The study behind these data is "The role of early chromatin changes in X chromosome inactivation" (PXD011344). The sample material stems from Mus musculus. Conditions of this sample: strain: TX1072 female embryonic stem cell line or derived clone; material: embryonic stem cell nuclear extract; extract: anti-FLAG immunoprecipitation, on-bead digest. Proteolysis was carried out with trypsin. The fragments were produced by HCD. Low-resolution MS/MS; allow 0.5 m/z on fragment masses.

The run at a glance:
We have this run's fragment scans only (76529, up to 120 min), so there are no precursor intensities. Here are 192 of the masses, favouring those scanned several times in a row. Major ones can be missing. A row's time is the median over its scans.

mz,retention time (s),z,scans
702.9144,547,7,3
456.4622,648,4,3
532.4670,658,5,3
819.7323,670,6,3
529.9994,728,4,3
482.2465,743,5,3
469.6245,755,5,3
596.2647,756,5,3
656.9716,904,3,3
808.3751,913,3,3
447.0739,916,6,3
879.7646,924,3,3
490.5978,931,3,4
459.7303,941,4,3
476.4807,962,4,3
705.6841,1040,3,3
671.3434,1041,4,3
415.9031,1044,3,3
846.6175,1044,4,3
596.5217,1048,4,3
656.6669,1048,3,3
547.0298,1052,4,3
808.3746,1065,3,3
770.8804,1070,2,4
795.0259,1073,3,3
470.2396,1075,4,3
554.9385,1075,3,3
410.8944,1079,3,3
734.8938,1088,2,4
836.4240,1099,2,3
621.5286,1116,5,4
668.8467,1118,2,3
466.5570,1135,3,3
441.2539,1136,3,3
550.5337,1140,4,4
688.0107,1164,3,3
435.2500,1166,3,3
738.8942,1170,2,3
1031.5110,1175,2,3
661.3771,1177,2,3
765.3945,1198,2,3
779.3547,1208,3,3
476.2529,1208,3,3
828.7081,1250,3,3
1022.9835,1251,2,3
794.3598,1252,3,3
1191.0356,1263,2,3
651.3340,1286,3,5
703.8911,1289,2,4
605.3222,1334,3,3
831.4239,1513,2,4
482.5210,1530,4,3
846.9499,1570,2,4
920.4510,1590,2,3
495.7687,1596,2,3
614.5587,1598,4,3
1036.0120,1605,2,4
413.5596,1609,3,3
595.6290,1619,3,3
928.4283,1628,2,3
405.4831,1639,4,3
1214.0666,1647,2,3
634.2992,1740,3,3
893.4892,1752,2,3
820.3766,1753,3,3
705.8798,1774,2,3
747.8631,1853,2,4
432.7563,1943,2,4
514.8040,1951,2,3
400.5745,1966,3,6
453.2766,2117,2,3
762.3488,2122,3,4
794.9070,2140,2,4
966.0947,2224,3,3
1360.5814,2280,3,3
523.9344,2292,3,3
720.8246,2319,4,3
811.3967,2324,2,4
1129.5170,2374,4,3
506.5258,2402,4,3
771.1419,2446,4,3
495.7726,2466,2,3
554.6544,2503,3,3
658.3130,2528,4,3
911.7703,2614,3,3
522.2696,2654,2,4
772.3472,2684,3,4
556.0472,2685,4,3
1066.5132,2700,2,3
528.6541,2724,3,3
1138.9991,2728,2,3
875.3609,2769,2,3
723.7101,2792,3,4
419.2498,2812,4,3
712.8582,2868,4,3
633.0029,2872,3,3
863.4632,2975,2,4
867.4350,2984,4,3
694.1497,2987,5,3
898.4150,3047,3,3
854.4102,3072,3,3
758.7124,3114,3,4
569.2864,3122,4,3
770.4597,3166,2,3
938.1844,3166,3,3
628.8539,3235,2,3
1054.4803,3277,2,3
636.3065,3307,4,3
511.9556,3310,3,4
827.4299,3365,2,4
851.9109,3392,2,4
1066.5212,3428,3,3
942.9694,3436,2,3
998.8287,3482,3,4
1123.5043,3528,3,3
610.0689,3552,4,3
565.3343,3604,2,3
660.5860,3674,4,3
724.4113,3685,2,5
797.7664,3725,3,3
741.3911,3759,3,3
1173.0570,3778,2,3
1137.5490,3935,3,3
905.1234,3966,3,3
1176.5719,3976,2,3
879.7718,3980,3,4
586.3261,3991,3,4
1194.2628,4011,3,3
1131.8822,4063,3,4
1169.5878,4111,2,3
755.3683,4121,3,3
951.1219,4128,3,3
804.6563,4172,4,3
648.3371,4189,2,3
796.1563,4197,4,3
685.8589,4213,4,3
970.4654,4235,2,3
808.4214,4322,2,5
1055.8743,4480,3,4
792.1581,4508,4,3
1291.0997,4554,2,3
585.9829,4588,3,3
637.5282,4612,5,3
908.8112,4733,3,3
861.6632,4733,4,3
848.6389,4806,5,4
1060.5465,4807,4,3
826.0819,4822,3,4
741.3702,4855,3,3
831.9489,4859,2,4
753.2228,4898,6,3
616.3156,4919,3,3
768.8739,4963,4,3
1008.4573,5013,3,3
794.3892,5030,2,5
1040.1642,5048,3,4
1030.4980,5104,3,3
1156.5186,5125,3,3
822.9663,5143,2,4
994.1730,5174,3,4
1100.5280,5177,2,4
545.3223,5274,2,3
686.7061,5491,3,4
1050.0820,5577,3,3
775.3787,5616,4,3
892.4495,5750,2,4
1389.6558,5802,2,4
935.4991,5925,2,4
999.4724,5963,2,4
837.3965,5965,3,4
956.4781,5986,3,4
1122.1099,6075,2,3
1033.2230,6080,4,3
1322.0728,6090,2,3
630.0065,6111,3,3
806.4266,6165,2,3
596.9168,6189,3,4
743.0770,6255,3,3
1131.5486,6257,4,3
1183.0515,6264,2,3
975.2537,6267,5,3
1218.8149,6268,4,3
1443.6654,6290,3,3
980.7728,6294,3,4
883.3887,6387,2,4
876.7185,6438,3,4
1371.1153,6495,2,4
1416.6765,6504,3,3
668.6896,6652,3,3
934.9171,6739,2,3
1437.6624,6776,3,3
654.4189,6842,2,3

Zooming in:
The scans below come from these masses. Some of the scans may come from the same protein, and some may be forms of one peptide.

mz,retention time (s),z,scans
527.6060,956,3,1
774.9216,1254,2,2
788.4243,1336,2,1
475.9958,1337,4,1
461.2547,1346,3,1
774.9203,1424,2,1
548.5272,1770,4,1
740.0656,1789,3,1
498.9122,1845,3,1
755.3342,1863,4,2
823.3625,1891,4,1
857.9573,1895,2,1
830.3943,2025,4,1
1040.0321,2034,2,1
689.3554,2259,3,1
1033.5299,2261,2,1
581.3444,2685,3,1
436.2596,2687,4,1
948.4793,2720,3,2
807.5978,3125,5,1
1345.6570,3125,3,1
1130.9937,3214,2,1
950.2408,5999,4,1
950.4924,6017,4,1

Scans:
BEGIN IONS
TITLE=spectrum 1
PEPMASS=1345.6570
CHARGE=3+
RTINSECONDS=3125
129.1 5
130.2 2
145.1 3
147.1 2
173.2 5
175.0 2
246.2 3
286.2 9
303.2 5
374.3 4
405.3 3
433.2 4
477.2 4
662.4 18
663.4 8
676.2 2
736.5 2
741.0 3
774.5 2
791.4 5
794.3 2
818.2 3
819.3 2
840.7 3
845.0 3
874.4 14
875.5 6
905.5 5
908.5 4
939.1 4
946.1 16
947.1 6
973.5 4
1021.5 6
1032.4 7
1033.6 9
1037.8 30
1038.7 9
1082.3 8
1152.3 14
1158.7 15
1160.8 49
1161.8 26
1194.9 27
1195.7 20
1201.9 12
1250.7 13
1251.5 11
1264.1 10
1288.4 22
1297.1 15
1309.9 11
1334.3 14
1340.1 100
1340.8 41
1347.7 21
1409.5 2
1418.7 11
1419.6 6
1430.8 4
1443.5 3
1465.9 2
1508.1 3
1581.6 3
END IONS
Candidates, best first:
#1 TALFENDKNAAIENDSVKPTRPSSN[Deamidated]AIEFPDANCAGVK: 0.30
#2 TALFENDKNAAIENDSVKPTRPSSNAIEFPDANCAGVK at M+1: 0.20
#3 TALFENDKNAAIENDSVKPTR[Deamidated]PSSNAIEFPDANCAGVK: 0.15
#4 TALFENDKNAAIEN[Deamidated]DSVKPTRPSSNAIEFPDANCAGVK: 0.15
Protein: Leucine zipper protein 1 (Luzp1, Q8R4U7), if the peptide is right
Ion assignments (first sequence):
mz,ion
129.1,y1-H2O
145.1,a2
147.1,y1
173.2,b2
246.2,y2
286.2,b3
303.2,y3
374.3,y4
405.3,a4
433.2,b4
477.2,y5
662.4,y7
663.4,y7 isotope
676.2,b6
791.4,b7
874.4,y9
875.5,y9 isotope
939.1,y18 2+
1021.5,y10
1033.6,b9
1037.8,y20 2+
1082.3,y31 3+
1194.9,y23 2+
1201.9,y34 3+
1264.1,b36 3+
1288.4,y36 3+ or b12
1297.1,b37 3+
1309.9,y25 2+
1340.1,precursor-H2O 3+
1430.8,y27 2+
1443.5,b27 2+
1508.1,b28 2+
1581.6,b29 2+

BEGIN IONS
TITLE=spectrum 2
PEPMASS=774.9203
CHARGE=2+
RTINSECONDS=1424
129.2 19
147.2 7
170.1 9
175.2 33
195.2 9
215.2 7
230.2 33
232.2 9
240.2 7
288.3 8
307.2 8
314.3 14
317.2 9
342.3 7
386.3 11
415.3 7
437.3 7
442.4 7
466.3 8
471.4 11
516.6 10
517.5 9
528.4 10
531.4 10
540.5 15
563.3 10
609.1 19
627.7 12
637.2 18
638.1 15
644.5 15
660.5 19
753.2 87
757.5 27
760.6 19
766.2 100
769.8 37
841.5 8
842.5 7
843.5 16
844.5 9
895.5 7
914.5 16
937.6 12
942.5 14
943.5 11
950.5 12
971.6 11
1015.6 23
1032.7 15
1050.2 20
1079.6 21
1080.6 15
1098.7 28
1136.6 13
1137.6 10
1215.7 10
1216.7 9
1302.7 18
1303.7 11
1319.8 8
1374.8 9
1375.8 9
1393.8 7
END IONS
Candidates, best first:
#1 TQSSLTASEVLTRR: 0.90
Protein: Leucine zipper protein 1 (Luzp1, Q8R4U7)
Ion assignments:
mz,ion
175.2,y1
230.2,b2
314.3,y2-NH3
317.2,b3
386.3,b4-H2O
415.3,y3-NH3
466.3,y8 2+
528.4,y4-NH3
644.5,y5
660.5,y12 2+
766.2,precursor-H2O 2+
843.5,y7-NH3
844.5,y7-NH3 isotope
914.5,y8-NH3
1015.6,y9-NH3
1032.7,y9
1215.7,y11-NH3
1216.7,y11-NH3 isotope
1302.7,y12-NH3
1303.7,y12-NH3 isotope
1319.8,y12
1374.8,b13
1375.8,b13 isotope

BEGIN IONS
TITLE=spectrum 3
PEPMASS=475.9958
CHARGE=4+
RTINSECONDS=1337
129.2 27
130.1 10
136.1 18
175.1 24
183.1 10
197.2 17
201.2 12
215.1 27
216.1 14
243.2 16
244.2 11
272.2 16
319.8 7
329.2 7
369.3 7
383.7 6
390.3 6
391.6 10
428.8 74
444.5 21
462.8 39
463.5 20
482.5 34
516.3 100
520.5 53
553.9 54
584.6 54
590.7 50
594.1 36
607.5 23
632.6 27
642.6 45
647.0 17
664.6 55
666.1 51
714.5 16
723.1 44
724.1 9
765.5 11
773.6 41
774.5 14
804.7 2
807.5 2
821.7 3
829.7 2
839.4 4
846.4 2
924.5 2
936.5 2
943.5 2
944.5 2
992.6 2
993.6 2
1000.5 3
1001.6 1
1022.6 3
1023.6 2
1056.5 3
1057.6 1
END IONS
Candidates, best first:
#1 [Acetyl]-AELTNYKDAASNRHLR: 0.95
Protein: Leucine zipper protein 1 (Luzp1, Q8R4U7)
Ion assignments:
mz,ion
136.1,Y immonium
175.1,y1
215.1,a2
243.2,b2
390.3,y10 3+
391.6,y6 2+
444.5,y11 3+
462.8,y8 2+
482.5,y12 3+
520.5,y9 2+
553.9,y14 3+
584.6,y10 2+
666.1,y11 2+
723.1,y12 2+
765.5,y6-NH3
773.6,y13 2+
807.5,b14 2+
924.5,y8
1022.6,y9-NH3
1023.6,y9-NH3 isotope

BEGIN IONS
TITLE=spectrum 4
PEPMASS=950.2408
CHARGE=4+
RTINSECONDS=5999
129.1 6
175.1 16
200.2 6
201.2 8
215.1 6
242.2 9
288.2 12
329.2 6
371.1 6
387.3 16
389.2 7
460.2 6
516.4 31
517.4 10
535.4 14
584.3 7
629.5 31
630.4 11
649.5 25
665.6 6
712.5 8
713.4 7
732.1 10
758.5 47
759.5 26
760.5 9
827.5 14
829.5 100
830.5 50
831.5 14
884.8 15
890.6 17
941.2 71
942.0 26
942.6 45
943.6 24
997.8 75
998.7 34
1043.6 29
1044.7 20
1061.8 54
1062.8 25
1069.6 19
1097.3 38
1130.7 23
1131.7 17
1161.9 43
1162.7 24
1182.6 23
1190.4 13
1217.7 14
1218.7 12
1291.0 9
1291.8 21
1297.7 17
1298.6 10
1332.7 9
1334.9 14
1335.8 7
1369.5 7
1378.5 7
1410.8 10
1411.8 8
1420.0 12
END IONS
Candidates, best first:
#1 NLQRAEDELLDLQDKVIQAEGSDSSTLAEIEVLR: 0.99
Protein: Leucine zipper protein 1 (Luzp1, Q8R4U7)
Ion assignments:
mz,ion
175.1,y1
200.2,a2
288.2,y2
387.3,y3
516.4,y4
517.4,y4 isotope
535.4,b9 2+
629.5,y5
630.4,y5 isotope
649.5,b11 2+
665.6,b17 3+
712.5,b6
732.1,b19 3+
758.5,y6
759.5,y6 isotope
827.5,b7
829.5,y7
830.5,y7 isotope
941.2,b16 2+
942.6,y8
943.6,y8 isotope
997.8,b17 2+
1043.6,y9
1044.7,y9 isotope
1061.8,b18 2+
1069.6,b9
1097.3,b19 2+
1130.7,y10
1131.7,y10 isotope
1161.9,b20 2+
1182.6,b10
1190.4,b21 2+
1217.7,y11
1218.7,y11 isotope
1291.0,b23 2+
1297.7,b11
1298.6,b11 isotope
1332.7,y12
1334.9,b24 2+
1378.5,b25 2+
1410.8,b12
1411.8,b12 isotope
1420.0,b26-H2O 2+ or y13

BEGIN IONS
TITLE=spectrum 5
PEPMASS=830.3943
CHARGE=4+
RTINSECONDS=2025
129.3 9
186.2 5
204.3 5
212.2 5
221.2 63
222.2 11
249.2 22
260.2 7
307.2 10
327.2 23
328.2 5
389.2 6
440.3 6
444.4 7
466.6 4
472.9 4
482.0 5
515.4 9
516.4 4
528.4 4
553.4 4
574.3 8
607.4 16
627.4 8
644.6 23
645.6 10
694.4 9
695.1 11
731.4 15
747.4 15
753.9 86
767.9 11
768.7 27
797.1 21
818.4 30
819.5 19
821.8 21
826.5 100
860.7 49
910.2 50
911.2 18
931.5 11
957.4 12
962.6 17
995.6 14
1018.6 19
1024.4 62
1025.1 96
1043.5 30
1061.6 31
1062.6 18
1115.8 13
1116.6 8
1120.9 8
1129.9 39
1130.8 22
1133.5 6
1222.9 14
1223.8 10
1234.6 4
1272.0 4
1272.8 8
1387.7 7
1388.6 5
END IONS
Candidates, best first:
#1 TFSDSTHVSVPNDIVGKGDKTSDLSSEAHCGK: 0.99
Protein: Leucine zipper protein 1 (Luzp1, Q8R4U7)
Ion assignments:
mz,ion
129.3,y1-H2O
186.2,y2-H2O
204.3,y2
221.2,a2
249.2,b2
307.2,y3
444.4,y4
466.6,y9 2+
482.0,b9 2+
515.4,y5
516.4,y5 isotope
574.3,y17 3+
607.4,y18 3+
627.4,y6-NH3
694.4,b13 2+
731.4,y7
767.9,y15 2+
797.1,b23 3+
818.4,y8
819.5,y8 isotope
860.7,y17 2+
910.2,y18 2+
931.5,y9
962.6,b9
995.6,y29 3+
1024.4,y20 2+ or y30 3+
1061.6,b10
1062.6,b10 isotope
1129.9,y22 2+
1133.5,y11
1222.9,y24 2+
1234.6,y12
1387.7,b13
1388.6,b13 isotope

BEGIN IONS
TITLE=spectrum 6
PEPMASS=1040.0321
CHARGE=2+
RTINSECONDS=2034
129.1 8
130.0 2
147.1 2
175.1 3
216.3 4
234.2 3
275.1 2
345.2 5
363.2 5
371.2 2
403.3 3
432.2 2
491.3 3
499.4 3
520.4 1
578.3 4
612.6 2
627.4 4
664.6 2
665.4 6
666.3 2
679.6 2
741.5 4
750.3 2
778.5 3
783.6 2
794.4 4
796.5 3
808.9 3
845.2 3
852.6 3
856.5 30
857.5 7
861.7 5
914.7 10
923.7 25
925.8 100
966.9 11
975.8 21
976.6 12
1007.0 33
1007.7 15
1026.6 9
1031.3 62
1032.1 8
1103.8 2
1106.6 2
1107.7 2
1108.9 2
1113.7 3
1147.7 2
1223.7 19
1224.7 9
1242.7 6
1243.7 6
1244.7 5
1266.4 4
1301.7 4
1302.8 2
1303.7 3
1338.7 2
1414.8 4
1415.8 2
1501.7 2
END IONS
Candidates, best first:
#1 NDLRIEDGISSTLSSKESK: 0.99
Protein: Leucine zipper protein 1 (Luzp1, Q8R4U7)
Ion assignments:
mz,ion
129.1,y1-H2O
147.1,y1
216.3,y2-H2O
234.2,y2
345.2,y3-H2O
363.2,y3
491.3,y4
499.4,b4
578.3,y5
665.4,y6
666.3,y6 isotope
741.5,b6
778.5,y7
856.5,b7
857.5,b7 isotope
914.7,b17-H2O 2+
923.7,b17 2+
925.8,y17 2+
966.9,b18 2+
1026.6,b9
1031.3,precursor-H2O 2+
1113.7,b10
1223.7,y12
1224.7,y12 isotope
1301.7,b12
1302.8,b12 isotope
1338.7,y13
1414.8,b13
1415.8,b13 isotope
1501.7,b14

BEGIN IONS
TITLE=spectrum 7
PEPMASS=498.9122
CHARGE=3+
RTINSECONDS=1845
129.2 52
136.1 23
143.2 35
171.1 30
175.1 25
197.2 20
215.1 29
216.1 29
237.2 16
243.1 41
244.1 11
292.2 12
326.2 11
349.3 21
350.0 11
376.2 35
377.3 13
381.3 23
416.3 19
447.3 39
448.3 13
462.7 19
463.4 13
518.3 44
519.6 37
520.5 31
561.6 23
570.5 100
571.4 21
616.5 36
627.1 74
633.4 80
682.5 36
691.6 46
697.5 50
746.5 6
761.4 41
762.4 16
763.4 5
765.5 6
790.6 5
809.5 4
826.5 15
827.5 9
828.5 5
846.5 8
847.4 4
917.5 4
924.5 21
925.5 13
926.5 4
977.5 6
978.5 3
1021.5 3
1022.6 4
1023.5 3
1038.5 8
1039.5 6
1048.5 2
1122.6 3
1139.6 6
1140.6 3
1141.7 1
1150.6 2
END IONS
Relative to scan 3, this peptide measures about 406.24 Da lighter. Shared peaks include that scan's b2 and y1. Shifted by that mass, divided by the ion's charge: scan 3's y8 to 518.3 (y5 here), y10 2+ to 381.3 (y7 2+ here), y11 2+ to 462.7 (y8 2+ here), y12 2+ to 519.6 (y9 2+ here), y13 2+ to 570.5 (y10 2+ here).
Candidates, best first:
#1 [Acetyl]-AELTNYKDAASNR: 0.99
Protein: Leucine zipper protein 1 (Luzp1, Q8R4U7)
Ion assignments:
mz,ion
136.1,Y immonium
175.1,y1
215.1,a2
243.1,b2
376.2,y3
377.3,y3 isotope
381.3,y7 2+
447.3,y4
448.3,y4 isotope
462.7,y8 2+
518.3,y5
519.6,y9 2+
561.6,y10-H2O 2+
570.5,y10 2+
627.1,y11 2+
633.4,y6
691.6,y12 2+
761.4,y7
762.4,y7 isotope
924.5,y8
925.5,y8 isotope
977.5,b8
978.5,b8 isotope
1021.5,y9-NH3
1038.5,y9
1039.5,y9 isotope
1048.5,b9
1122.6,y10-NH3
1139.6,y10
1140.6,y10 isotope

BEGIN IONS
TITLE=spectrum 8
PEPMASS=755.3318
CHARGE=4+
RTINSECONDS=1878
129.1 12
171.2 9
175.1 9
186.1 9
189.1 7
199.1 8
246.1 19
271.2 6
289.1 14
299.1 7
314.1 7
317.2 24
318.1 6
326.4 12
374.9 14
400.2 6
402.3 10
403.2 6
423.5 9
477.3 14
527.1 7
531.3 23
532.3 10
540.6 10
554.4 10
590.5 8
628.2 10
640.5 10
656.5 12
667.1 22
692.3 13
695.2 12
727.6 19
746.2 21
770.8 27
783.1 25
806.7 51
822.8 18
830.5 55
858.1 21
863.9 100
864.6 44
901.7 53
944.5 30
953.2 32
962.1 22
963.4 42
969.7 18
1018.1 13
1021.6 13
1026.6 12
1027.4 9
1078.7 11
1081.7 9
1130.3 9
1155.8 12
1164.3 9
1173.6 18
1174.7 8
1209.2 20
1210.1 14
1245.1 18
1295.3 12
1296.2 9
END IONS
Candidates, best first:
#1 MGGAITAASCNHSSSMEEGEDSTFVTSRR: 0.99
Protein: Leucine zipper protein 1 (Luzp1, Q8R4U7)
Ion assignments:
mz,ion
175.1,y1
189.1,b2
246.1,b3
289.1,a4
299.1,b4-H2O
314.1,y2-NH3
317.2,b4
400.2,y3-H2O
477.3,y8 2+
531.3,b6
532.3,b6 isotope
692.3,y12 2+
806.7,y22 3+
822.8,y14 2+
830.5,y23 3+
863.9,y24 3+
901.7,y25 3+
944.5,y27 3+
953.2,y17 2+
963.4,y28 3+
1021.6,y18 2+
1078.7,y19 2+
1130.3,y20 2+
1173.6,y21 2+ or a13
1209.2,y22 2+
1295.3,y24 2+

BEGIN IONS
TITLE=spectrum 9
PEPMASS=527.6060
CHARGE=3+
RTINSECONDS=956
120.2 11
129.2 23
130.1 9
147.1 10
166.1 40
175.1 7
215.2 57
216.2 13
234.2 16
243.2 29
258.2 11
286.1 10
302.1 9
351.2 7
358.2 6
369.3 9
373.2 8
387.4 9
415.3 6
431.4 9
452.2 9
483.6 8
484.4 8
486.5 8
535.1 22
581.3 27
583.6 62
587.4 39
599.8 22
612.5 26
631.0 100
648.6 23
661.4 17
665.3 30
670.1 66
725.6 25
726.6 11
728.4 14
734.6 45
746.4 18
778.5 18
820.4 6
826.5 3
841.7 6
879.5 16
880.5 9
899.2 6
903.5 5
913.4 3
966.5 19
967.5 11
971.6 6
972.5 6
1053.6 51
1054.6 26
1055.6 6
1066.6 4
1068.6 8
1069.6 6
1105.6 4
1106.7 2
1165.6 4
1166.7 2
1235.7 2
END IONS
Relative to scan 6, the neutral mass is about 498.25 Da lighter. The peaks in common include that scan's y1, y2, y6 and y7. Shifted by that mass: scan 6's b6 to 243.2 (b2 here), b7 to 358.2 (b3 here).
Candidates, best first:
#1 IEDGISSTLSSKESK: 0.99
Protein: Leucine zipper protein 1 (Luzp1, Q8R4U7)
Ion assignments:
mz,ion
129.2,y1-H2O
147.1,y1
215.2,a2
234.2,y2
243.2,b2
358.2,b3
415.3,b4
431.4,y8-H2O 2+
583.6,y11 2+
612.5,y12 2+
665.3,y6
670.1,y13 2+
725.6,y14-H2O 2+
734.6,y14 2+
778.5,y7
879.5,y8
880.5,y8 isotope
966.5,y9
967.5,y9 isotope
1053.6,y10
1054.6,y10 isotope

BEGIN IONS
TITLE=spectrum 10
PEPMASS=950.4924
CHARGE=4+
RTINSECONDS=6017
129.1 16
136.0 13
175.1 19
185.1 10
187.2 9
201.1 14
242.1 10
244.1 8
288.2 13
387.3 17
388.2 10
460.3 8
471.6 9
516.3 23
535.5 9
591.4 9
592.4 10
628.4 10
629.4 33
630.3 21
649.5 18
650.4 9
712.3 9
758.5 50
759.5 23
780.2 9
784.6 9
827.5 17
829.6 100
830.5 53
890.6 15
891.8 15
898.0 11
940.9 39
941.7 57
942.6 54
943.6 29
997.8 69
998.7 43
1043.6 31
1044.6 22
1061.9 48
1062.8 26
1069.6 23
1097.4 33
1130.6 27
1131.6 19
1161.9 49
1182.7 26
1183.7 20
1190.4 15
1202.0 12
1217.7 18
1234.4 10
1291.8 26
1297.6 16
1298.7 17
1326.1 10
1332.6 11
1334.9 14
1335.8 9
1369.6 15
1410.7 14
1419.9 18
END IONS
Candidates, best first:
#1 NLQRAEDELLDLQDKVIQAEGSDSSTLAEIEVLR at M+1: 0.80
Protein: Leucine zipper protein 1 (Luzp1, Q8R4U7), if the peptide is right
Ion assignments:
mz,ion
175.1,y1
288.2,y2
387.3,y3
516.3,y4
535.5,b9 2+
629.4,y5
649.5,b11 2+
712.3,b6
758.5,y6
759.5,y6 isotope
827.5,b7 or b14 2+
829.6,y7
830.5,y7 isotope
940.9,b16 2+
942.6,y8
943.6,y8 isotope
997.8,b17 2+
1043.6,y9
1044.6,y9 isotope
1061.9,b18 2+
1069.6,b9
1097.4,b19 2+
1130.6,y10
1131.6,y10 isotope
1161.9,b20 2+
1182.7,b10
1183.7,b10 isotope
1190.4,b21 2+
1217.7,y11
1297.6,b11
1332.6,y12
1334.9,b24 2+
1410.7,b12
1419.9,b26-H2O 2+ or y13

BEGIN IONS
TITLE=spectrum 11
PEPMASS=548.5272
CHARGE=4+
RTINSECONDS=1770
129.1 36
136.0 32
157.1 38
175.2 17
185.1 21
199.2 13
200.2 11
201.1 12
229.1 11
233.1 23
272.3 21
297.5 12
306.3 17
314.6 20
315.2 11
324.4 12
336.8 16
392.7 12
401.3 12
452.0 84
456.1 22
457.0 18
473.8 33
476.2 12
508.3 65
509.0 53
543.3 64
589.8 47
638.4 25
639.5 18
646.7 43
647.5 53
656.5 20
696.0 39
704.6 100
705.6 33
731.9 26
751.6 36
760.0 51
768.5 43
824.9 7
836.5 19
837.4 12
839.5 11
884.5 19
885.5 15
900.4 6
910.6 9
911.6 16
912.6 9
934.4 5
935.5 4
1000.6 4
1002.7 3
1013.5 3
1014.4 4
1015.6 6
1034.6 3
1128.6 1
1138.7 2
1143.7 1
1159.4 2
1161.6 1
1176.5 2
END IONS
Candidates, best first:
#1 AKNNDLQDNYLTELNRNR: 0.99
Protein: Leucine zipper protein 1 (Luzp1, Q8R4U7)
Ion assignments:
mz,ion
136.0,Y immonium
175.2,y1
272.3,b5 2+ or y2-NH3
336.8,y5 2+
401.3,y6 2+
452.0,y7 2+
508.3,y8 2+
543.3,b5
589.8,y9 2+
646.7,y10 2+
656.5,b6
696.0,b12 2+
704.6,y11 2+
751.6,b13-H2O 2+
768.5,y12 2+
824.9,y13 2+
1013.5,b9
1015.6,y8
1176.5,b10

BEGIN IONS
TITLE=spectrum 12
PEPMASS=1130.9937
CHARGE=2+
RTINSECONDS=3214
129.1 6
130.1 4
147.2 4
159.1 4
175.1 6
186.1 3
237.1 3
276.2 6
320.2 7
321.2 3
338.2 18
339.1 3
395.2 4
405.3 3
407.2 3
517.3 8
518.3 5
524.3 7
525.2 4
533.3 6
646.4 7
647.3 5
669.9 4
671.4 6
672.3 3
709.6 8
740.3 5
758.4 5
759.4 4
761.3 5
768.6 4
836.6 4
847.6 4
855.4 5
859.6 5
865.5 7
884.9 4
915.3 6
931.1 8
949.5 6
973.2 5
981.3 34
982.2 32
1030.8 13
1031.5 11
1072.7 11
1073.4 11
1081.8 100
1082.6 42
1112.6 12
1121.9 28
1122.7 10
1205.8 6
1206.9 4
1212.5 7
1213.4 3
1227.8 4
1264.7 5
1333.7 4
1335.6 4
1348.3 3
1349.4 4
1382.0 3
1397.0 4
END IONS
Candidates, best first: none found

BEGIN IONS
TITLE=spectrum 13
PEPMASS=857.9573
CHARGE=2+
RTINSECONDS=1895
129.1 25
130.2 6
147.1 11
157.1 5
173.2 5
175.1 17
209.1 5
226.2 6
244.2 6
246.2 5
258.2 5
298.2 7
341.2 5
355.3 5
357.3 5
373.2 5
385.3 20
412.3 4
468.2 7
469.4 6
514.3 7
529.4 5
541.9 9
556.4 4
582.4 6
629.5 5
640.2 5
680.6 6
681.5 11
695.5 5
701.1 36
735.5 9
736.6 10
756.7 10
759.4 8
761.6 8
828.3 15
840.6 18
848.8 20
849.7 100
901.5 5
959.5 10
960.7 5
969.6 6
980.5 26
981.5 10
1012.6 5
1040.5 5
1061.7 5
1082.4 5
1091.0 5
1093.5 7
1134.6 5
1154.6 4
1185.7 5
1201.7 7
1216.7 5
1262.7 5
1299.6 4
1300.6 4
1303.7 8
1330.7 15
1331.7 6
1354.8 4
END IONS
Candidates, best first:
#1 RLDELEEATKNLQR: 0.99
Protein: Leucine zipper protein 1 (Luzp1, Q8R4U7)
Ion assignments:
mz,ion
129.1,a1
157.1,y1-H2O
175.1,y1
357.3,a3
385.3,b3
514.3,b4
759.4,y6
848.8,precursor-H2O 2+
959.5,y8
960.7,y8 isotope
1040.5,b9-NH3
1185.7,b10
1201.7,y10
1299.6,b11
1300.6,b11 isotope
1330.7,y11
1331.7,y11 isotope

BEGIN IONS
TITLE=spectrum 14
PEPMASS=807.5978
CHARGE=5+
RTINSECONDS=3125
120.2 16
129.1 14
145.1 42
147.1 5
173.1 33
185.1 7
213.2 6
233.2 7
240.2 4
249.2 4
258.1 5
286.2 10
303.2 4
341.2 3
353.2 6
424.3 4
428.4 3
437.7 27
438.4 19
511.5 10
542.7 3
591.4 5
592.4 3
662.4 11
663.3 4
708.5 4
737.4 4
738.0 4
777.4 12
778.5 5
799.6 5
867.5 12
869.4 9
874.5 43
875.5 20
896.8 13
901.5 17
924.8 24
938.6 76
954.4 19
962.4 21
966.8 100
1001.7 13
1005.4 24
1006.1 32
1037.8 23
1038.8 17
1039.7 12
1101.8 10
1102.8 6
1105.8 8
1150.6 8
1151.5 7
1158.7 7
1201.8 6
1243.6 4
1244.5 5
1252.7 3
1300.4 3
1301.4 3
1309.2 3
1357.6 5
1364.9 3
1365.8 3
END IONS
Candidates, best first:
#1 TALFENDKNAAIENDSVKPTRPSSNAIEFPDANCAGVK: 0.90
Protein: Leucine zipper protein 1 (Luzp1, Q8R4U7)
Ion assignments:
mz,ion
120.2,F immonium
129.1,y1-H2O
145.1,a2
147.1,y1
173.1,b2
258.1,a3
286.2,b3
303.2,y3
437.7,y9 2+
511.5,y10 2+
591.4,y6
662.4,y7
663.3,y7 isotope
777.4,y8
778.5,y8 isotope
867.5,b16 2+ or y25-H2O 3+
874.5,y9
875.5,y9 isotope
901.5,b8-H2O
924.8,b26 3+
938.6,y18 2+
962.4,b27 3+
1037.8,y20 2+
1101.8,y21 2+
1150.6,y11
1151.5,y11 isotope
1309.2,y25 2+

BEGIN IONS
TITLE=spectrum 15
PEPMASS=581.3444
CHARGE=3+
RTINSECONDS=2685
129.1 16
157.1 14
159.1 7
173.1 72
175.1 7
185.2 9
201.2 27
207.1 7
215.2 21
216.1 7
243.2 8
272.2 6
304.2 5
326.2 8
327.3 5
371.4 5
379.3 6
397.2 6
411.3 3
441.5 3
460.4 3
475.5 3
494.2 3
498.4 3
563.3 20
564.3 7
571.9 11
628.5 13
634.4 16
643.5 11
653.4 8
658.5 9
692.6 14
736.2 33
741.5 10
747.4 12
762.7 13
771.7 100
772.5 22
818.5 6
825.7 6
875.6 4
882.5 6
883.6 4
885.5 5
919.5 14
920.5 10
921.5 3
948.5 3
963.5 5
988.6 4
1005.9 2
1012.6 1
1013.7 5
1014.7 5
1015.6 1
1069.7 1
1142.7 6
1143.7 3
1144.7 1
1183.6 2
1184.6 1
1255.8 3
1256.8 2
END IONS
Candidates, best first:
#1 SLASQLEEIKLQVRK: 0.99
Protein: Leucine zipper protein 1 (Luzp1, Q8R4U7)
Ion assignments:
mz,ion
129.1,y1-H2O
173.1,a2
201.2,b2
272.2,b3
498.4,y8-H2O 2+
563.3,y9-H2O 2+ or y9-NH3 2+
571.9,y9 2+
628.5,y10 2+
643.5,y5
692.6,y11 2+
736.2,y12 2+
762.7,y13-H2O 2+
771.7,y6 or y13 2+
1013.7,y8
1142.7,y9
1143.7,y9 isotope
1255.8,y10
1256.8,y10 isotope

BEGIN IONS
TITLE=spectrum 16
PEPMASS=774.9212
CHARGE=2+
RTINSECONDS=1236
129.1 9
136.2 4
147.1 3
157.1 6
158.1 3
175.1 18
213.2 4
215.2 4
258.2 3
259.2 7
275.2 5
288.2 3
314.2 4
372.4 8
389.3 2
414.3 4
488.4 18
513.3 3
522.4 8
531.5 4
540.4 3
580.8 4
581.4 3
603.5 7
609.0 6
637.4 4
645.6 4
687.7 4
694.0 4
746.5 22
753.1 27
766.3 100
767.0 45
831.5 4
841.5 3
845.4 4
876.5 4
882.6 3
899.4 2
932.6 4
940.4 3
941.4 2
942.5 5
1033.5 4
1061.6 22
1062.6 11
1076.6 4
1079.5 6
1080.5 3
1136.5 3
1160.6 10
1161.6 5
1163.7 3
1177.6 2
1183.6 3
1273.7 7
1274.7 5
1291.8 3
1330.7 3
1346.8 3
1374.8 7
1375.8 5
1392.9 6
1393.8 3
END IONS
Candidates, best first:
#1 RTQSSLTASEVLTR: 0.99
Protein: Leucine zipper protein 1 (Luzp1, Q8R4U7)
Ion assignments:
mz,ion
129.1,a1
157.1,y1-H2O
175.1,y1
259.2,y2-NH3
372.4,y3-NH3
389.3,y3
488.4,y4
746.5,a7
766.3,precursor-H2O 2+
845.4,b8
876.5,y8
932.6,b9
1061.6,b10
1062.6,b10 isotope
1076.6,y10
1160.6,b11
1161.6,b11 isotope
1163.7,y11
1291.8,y12
1346.8,a13
1392.9,y13
1393.8,y13 isotope

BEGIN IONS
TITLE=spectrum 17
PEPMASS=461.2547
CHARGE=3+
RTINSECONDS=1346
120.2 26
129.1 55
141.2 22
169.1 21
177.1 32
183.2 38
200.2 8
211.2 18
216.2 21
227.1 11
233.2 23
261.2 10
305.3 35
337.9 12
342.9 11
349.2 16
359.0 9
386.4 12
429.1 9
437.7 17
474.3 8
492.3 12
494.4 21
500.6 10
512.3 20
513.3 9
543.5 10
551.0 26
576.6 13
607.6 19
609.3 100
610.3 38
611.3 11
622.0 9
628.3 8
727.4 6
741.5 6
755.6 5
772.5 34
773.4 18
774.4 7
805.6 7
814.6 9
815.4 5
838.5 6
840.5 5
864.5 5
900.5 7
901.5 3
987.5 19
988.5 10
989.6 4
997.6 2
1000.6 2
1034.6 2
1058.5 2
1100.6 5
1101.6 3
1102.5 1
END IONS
Candidates, best first:
#1 APILSKYPYSSR: 0.99
Protein: Leucine zipper protein 1 (Luzp1, Q8R4U7)
Ion assignments:
mz,ion
141.2,a2
169.1,b2
305.3,y5 2+
349.2,y3
437.7,y11 3+
494.4,y8 2+
512.3,y4
513.3,y4 isotope
551.0,y9 2+
607.6,y10 2+
609.3,y5
755.6,b7-H2O
772.5,y6
900.5,y7
901.5,y7 isotope
987.5,y8
988.5,y8 isotope
1100.6,y9
1101.6,y9 isotope

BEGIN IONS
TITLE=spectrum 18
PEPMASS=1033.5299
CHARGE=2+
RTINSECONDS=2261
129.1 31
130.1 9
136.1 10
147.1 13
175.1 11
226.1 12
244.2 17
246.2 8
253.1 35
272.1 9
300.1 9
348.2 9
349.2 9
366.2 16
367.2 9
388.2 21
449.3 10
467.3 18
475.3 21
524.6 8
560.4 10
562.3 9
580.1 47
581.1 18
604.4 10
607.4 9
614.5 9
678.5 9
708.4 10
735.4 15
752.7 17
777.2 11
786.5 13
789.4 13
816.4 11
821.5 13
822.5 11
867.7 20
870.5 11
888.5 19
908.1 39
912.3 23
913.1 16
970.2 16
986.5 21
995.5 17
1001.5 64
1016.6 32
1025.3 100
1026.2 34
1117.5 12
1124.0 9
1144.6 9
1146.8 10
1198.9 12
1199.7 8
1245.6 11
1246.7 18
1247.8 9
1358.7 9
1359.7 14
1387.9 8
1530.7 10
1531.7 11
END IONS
Candidates, best first:
#1 HDITLQLTEAERVGDGSPK: 0.99
Protein: Leucine zipper protein 1 (Luzp1, Q8R4U7)
Ion assignments:
mz,ion
129.1,y1-H2O
147.1,y1
226.1,y2-H2O
244.2,y2
253.1,b2
348.2,b3-H2O
349.2,b3-NH3
366.2,b3
388.2,y4
449.3,b4-H2O
467.3,b4
560.4,y6
562.3,b5-H2O
614.5,y12-H2O 2+
708.4,b6
821.5,b7
1144.6,y11
1245.6,y12
1358.7,y13

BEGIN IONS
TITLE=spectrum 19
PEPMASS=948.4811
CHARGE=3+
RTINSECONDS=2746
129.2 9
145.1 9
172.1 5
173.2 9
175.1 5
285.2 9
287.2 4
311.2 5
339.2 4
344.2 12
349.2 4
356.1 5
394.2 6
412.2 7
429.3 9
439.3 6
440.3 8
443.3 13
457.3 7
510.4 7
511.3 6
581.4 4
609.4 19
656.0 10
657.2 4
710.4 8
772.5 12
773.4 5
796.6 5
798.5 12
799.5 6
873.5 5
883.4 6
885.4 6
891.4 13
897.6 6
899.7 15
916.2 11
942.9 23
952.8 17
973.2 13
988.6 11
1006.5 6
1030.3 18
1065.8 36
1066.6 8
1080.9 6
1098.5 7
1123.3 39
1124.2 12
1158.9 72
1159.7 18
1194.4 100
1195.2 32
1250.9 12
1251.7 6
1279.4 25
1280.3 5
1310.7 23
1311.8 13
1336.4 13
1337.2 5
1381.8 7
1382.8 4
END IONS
Relative to scan 17, the neutral mass is about 1461.68 Da heavier. Recurring here: that scan's y3, y5 and y6.
Candidates, best first:
#1 TANGLAADANFSNSKAPILSKYPYSSR: 0.99
Protein: Leucine zipper protein 1 (Luzp1, Q8R4U7)
Ion assignments:
mz,ion
145.1,a2
173.2,b2
287.2,b3
344.2,b4
349.2,y3
429.3,a5
439.3,b5-H2O
440.3,b5-NH3
457.3,b5
581.4,b7-H2O
609.4,y5
656.0,y11 2+
772.5,y6
773.4,y6 isotope
891.4,y25 3+
899.7,y16 2+
942.9,precursor-H2O 3+
973.2,y17 2+
1030.3,y18 2+
1065.8,y19 2+
1123.3,y20 2+
1158.9,y21 2+
1194.4,y22 2+
1250.9,y23 2+
1279.4,y24 2+
1310.7,y11
1311.8,y11 isotope
1336.4,y25 2+
1381.8,y12
1382.8,y12 isotope

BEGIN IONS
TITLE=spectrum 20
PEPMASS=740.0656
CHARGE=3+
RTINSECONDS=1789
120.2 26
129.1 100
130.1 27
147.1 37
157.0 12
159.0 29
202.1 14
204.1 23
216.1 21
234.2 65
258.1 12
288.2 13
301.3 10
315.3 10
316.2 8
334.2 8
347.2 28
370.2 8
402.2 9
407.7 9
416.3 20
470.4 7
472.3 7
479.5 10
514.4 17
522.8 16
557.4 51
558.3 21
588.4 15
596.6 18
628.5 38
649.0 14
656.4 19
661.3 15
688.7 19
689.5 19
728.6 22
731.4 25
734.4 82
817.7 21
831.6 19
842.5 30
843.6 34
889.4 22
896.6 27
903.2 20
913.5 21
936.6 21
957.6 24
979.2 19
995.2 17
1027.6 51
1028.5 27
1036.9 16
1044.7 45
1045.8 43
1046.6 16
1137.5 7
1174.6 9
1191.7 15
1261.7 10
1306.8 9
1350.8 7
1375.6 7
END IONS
Candidates, best first:
#1 KTANGLAADANFSNSKAPILSK: 0.99
Protein: Leucine zipper protein 1 (Luzp1, Q8R4U7)
Ion assignments:
mz,ion
120.2,F immonium
129.1,y1-H2O
147.1,y1
216.1,y2-H2O
234.2,y2
301.3,b3
347.2,y3
470.4,y9-H2O 2+
472.3,b5
479.5,y9 2+
514.4,b11 2+
557.4,y5
558.3,y5 isotope
596.6,y11 2+
628.5,y6
656.4,b7
688.7,b14 2+
734.4,precursor-H2O 3+
817.7,y16 2+
831.6,b17 2+
842.5,b9
843.6,y8
913.5,b10
936.6,b19 2+
957.6,y9
995.2,y20 2+
1027.6,b11
1028.5,b11 isotope
1036.9,b21 2+ or y21-H2O 2+
1044.7,y10
1174.6,b12
1191.7,y11
1261.7,b13
1375.6,b14

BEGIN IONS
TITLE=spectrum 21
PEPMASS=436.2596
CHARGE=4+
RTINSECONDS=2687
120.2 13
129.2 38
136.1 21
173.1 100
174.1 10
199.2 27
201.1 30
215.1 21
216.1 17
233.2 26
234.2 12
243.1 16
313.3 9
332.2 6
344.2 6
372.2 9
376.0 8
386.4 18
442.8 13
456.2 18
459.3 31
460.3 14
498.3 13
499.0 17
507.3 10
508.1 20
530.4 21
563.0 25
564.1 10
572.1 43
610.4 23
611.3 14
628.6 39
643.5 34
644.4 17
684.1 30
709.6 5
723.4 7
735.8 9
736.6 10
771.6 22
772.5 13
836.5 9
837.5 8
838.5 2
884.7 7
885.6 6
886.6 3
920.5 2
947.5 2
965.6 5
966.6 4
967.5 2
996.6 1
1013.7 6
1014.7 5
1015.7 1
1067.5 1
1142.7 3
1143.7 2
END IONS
Same neutral mass as scan 15, in a different charge state and at about the same time. Shared peaks include scan 15's b2, y5, y8, y9, y9 2+, y10 2+ and y12 2+.
Candidates, best first:
#1 SLASQLEEIKLQVRK: 0.99
Protein: Leucine zipper protein 1 (Luzp1, Q8R4U7)
Ion assignments:
mz,ion
129.2,y1-H2O
173.1,a2
201.1,b2
386.4,y6 2+
442.8,y7 2+
459.3,a5
498.3,y8-H2O 2+
507.3,y8 2+
530.4,y4
563.0,y9-H2O 2+
572.1,y9 2+
628.6,y10 2+
643.5,y5
644.4,y5 isotope
735.8,y12 2+
771.6,y6
772.5,y6 isotope
884.7,y7
1013.7,y8
1142.7,y9
1143.7,y9 isotope

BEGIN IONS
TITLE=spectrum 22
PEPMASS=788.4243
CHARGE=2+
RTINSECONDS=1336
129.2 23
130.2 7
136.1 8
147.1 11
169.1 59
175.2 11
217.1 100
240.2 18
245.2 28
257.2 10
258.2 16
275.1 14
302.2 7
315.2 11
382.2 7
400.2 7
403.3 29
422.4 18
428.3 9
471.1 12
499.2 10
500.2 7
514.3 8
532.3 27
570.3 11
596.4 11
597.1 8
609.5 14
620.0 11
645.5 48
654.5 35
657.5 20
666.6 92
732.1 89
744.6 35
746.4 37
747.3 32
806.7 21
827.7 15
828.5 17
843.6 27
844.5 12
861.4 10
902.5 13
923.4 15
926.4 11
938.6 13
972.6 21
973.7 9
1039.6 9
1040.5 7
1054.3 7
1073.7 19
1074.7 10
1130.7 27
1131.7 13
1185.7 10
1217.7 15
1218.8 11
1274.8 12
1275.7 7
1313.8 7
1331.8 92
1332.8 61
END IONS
Candidates, best first:
#1 IMGGSGTEVVLEKQK: 0.99
Protein: Leucine zipper protein 1 (Luzp1, Q8R4U7)
Ion assignments:
mz,ion
129.2,y1-H2O
147.1,y1
217.1,a2
245.2,b2
257.2,y2-H2O
258.2,y2-NH3
275.1,y2
302.2,b3
403.3,y3
422.4,y7 2+
428.3,b5-H2O
514.3,y4-H2O
532.3,y4
609.5,y11 2+
645.5,y5
666.6,y13 2+
732.1,y14 2+
744.6,y6
843.6,y7
844.5,y7 isotope
972.6,y8
973.7,y8 isotope
1073.7,y9
1074.7,y9 isotope
1130.7,y10
1131.7,y10 isotope
1217.7,y11
1218.8,y11 isotope
1274.8,y12
1275.7,y12 isotope
1313.8,y13-H2O
1331.8,y13
1332.8,y13 isotope

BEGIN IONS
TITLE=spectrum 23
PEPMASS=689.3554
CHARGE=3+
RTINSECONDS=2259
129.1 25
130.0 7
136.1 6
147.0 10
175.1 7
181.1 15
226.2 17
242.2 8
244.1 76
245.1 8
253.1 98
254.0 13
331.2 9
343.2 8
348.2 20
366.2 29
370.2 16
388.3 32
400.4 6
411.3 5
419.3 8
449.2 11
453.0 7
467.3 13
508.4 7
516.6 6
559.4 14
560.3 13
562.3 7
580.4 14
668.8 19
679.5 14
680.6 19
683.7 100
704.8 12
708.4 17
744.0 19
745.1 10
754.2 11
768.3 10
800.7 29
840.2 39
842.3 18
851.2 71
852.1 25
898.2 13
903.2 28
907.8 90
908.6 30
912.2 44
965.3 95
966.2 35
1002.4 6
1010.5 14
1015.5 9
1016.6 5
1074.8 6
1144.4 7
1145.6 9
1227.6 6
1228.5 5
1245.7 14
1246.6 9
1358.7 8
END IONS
The same neutral mass as scan 18, in a different charge state and at about the same time. Recurring here: that scan's b6, y1, y2, y4, y6, y11, y12 and y13.
Candidates, best first:
#1 HDITLQLTEAERVGDGSPK: 0.99
Protein: Leucine zipper protein 1 (Luzp1, Q8R4U7)
Ion assignments:
mz,ion
129.1,y1-H2O
147.0,y1
226.2,y2-H2O
244.1,y2
253.1,b2
331.2,y3
348.2,b3-H2O
366.2,b3
370.2,y4-H2O
388.3,y4
411.3,b7 2+
449.2,b4-H2O
467.3,b4
508.4,y10 2+
560.3,y6
580.4,b5
683.7,precursor-H2O 3+
704.8,b12 2+
708.4,b6
744.0,y14 2+
754.2,b13 2+
800.7,y15 2+
840.2,b15 2+
851.2,y16 2+
903.2,b17-H2O 2+
907.8,y17 2+
912.2,b17 2+
965.3,y18 2+
1015.5,y10
1016.6,y10 isotope
1144.4,y11
1227.6,y12-H2O
1228.5,y12-H2O isotope
1245.7,y12
1246.6,y12 isotope
1358.7,y13

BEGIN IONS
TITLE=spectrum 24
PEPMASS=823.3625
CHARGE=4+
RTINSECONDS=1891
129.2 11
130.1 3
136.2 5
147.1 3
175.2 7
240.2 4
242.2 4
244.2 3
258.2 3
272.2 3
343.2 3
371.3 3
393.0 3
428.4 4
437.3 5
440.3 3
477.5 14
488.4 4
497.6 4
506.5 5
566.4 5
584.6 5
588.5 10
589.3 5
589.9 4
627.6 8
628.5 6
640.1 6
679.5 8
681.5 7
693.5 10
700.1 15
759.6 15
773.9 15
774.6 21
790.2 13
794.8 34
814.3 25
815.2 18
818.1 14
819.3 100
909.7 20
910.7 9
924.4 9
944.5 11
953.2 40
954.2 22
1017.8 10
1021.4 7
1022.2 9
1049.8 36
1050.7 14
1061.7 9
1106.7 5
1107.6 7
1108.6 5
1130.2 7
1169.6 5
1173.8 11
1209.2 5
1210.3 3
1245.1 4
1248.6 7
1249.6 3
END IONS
Candidates, best first:
#1 DRMGGAITAASCNHSSSMEEGEDSTFVTSRR at M+1: 0.85
Protein: Leucine zipper protein 1 (Luzp1, Q8R4U7)
Ion assignments:
mz,ion
175.2,y1
244.2,a2
272.2,b2
437.3,b9 2+
477.5,y8 2+
588.5,b6
679.5,b20 3+
693.5,b14 2+
909.7,y16 2+
924.4,b27 3+
944.5,b10
953.2,y17 2+
1021.4,y18 2+
1130.2,y20 2+
1173.8,y21 2+
1209.2,y22 2+
1248.6,b13
1249.6,b13 isotope

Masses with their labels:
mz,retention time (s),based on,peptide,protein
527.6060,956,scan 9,IEDGISSTLSSKESK,Luzp1
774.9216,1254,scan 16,RTQSSLTASEVLTR,Luzp1
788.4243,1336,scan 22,IMGGSGTEVVLEKQK,Luzp1
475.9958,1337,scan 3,[Acetyl]-AELTNYKDAASNRHLR,Luzp1
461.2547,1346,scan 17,APILSKYPYSSR,Luzp1
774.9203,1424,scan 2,TQSSLTASEVLTRR,Luzp1
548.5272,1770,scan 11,AKNNDLQDNYLTELNRNR,Luzp1
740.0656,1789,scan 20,KTANGLAADANFSNSKAPILSK,Luzp1
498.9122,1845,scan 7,[Acetyl]-AELTNYKDAASNR,Luzp1
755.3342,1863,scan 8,MGGAITAASCNHSSSMEEGEDSTFVTSRR,Luzp1
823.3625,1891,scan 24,DRMGGAITAASCNHSSSMEEGEDSTFVTSRR at M+1,Luzp1
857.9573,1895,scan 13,RLDELEEATKNLQR,Luzp1
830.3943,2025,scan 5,TFSDSTHVSVPNDIVGKGDKTSDLSSEAHCGK,Luzp1
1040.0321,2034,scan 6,NDLRIEDGISSTLSSKESK,Luzp1
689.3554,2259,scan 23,HDITLQLTEAERVGDGSPK,Luzp1
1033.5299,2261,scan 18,HDITLQLTEAERVGDGSPK,Luzp1
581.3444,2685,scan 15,SLASQLEEIKLQVRK,Luzp1
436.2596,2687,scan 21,SLASQLEEIKLQVRK,Luzp1
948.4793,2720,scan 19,TANGLAADANFSNSKAPILSKYPYSSR,Luzp1
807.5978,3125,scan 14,TALFENDKNAAIENDSVKPTRPSSNAIEFPDANCAGVK,Luzp1
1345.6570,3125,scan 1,TALFENDKNAAIENDSVKPTRPSSN[Deamidated]AIEFPDANCAGVK (only a guess),"Luzp1, if the peptide is right"
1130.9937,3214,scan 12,unknown,-
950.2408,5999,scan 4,NLQRAEDELLDLQDKVIQAEGSDSSTLAEIEVLR,Luzp1
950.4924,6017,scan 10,NLQRAEDELLDLQDKVIQAEGSDSSTLAEIEVLR at M+1 (uncertain),"Luzp1, if the peptide is right"

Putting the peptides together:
- Scans 2, 3, 4, 5, 6, 7, 8, 9, 11, 13, 14, 15, 16, 17, 18, 19, 20, 21, 22, 23 and 24: 19 peptides of Leucine zipper protein 1 (Luzp1, Q8R4U7). These scans cover residues 2-17, 26-69, 239-257, 318-350, 511-542, 584-611, 703-740, 769-783, 850-868 and 985-1030 of its 1068 residues. Scans 1 and 10 may belong here too.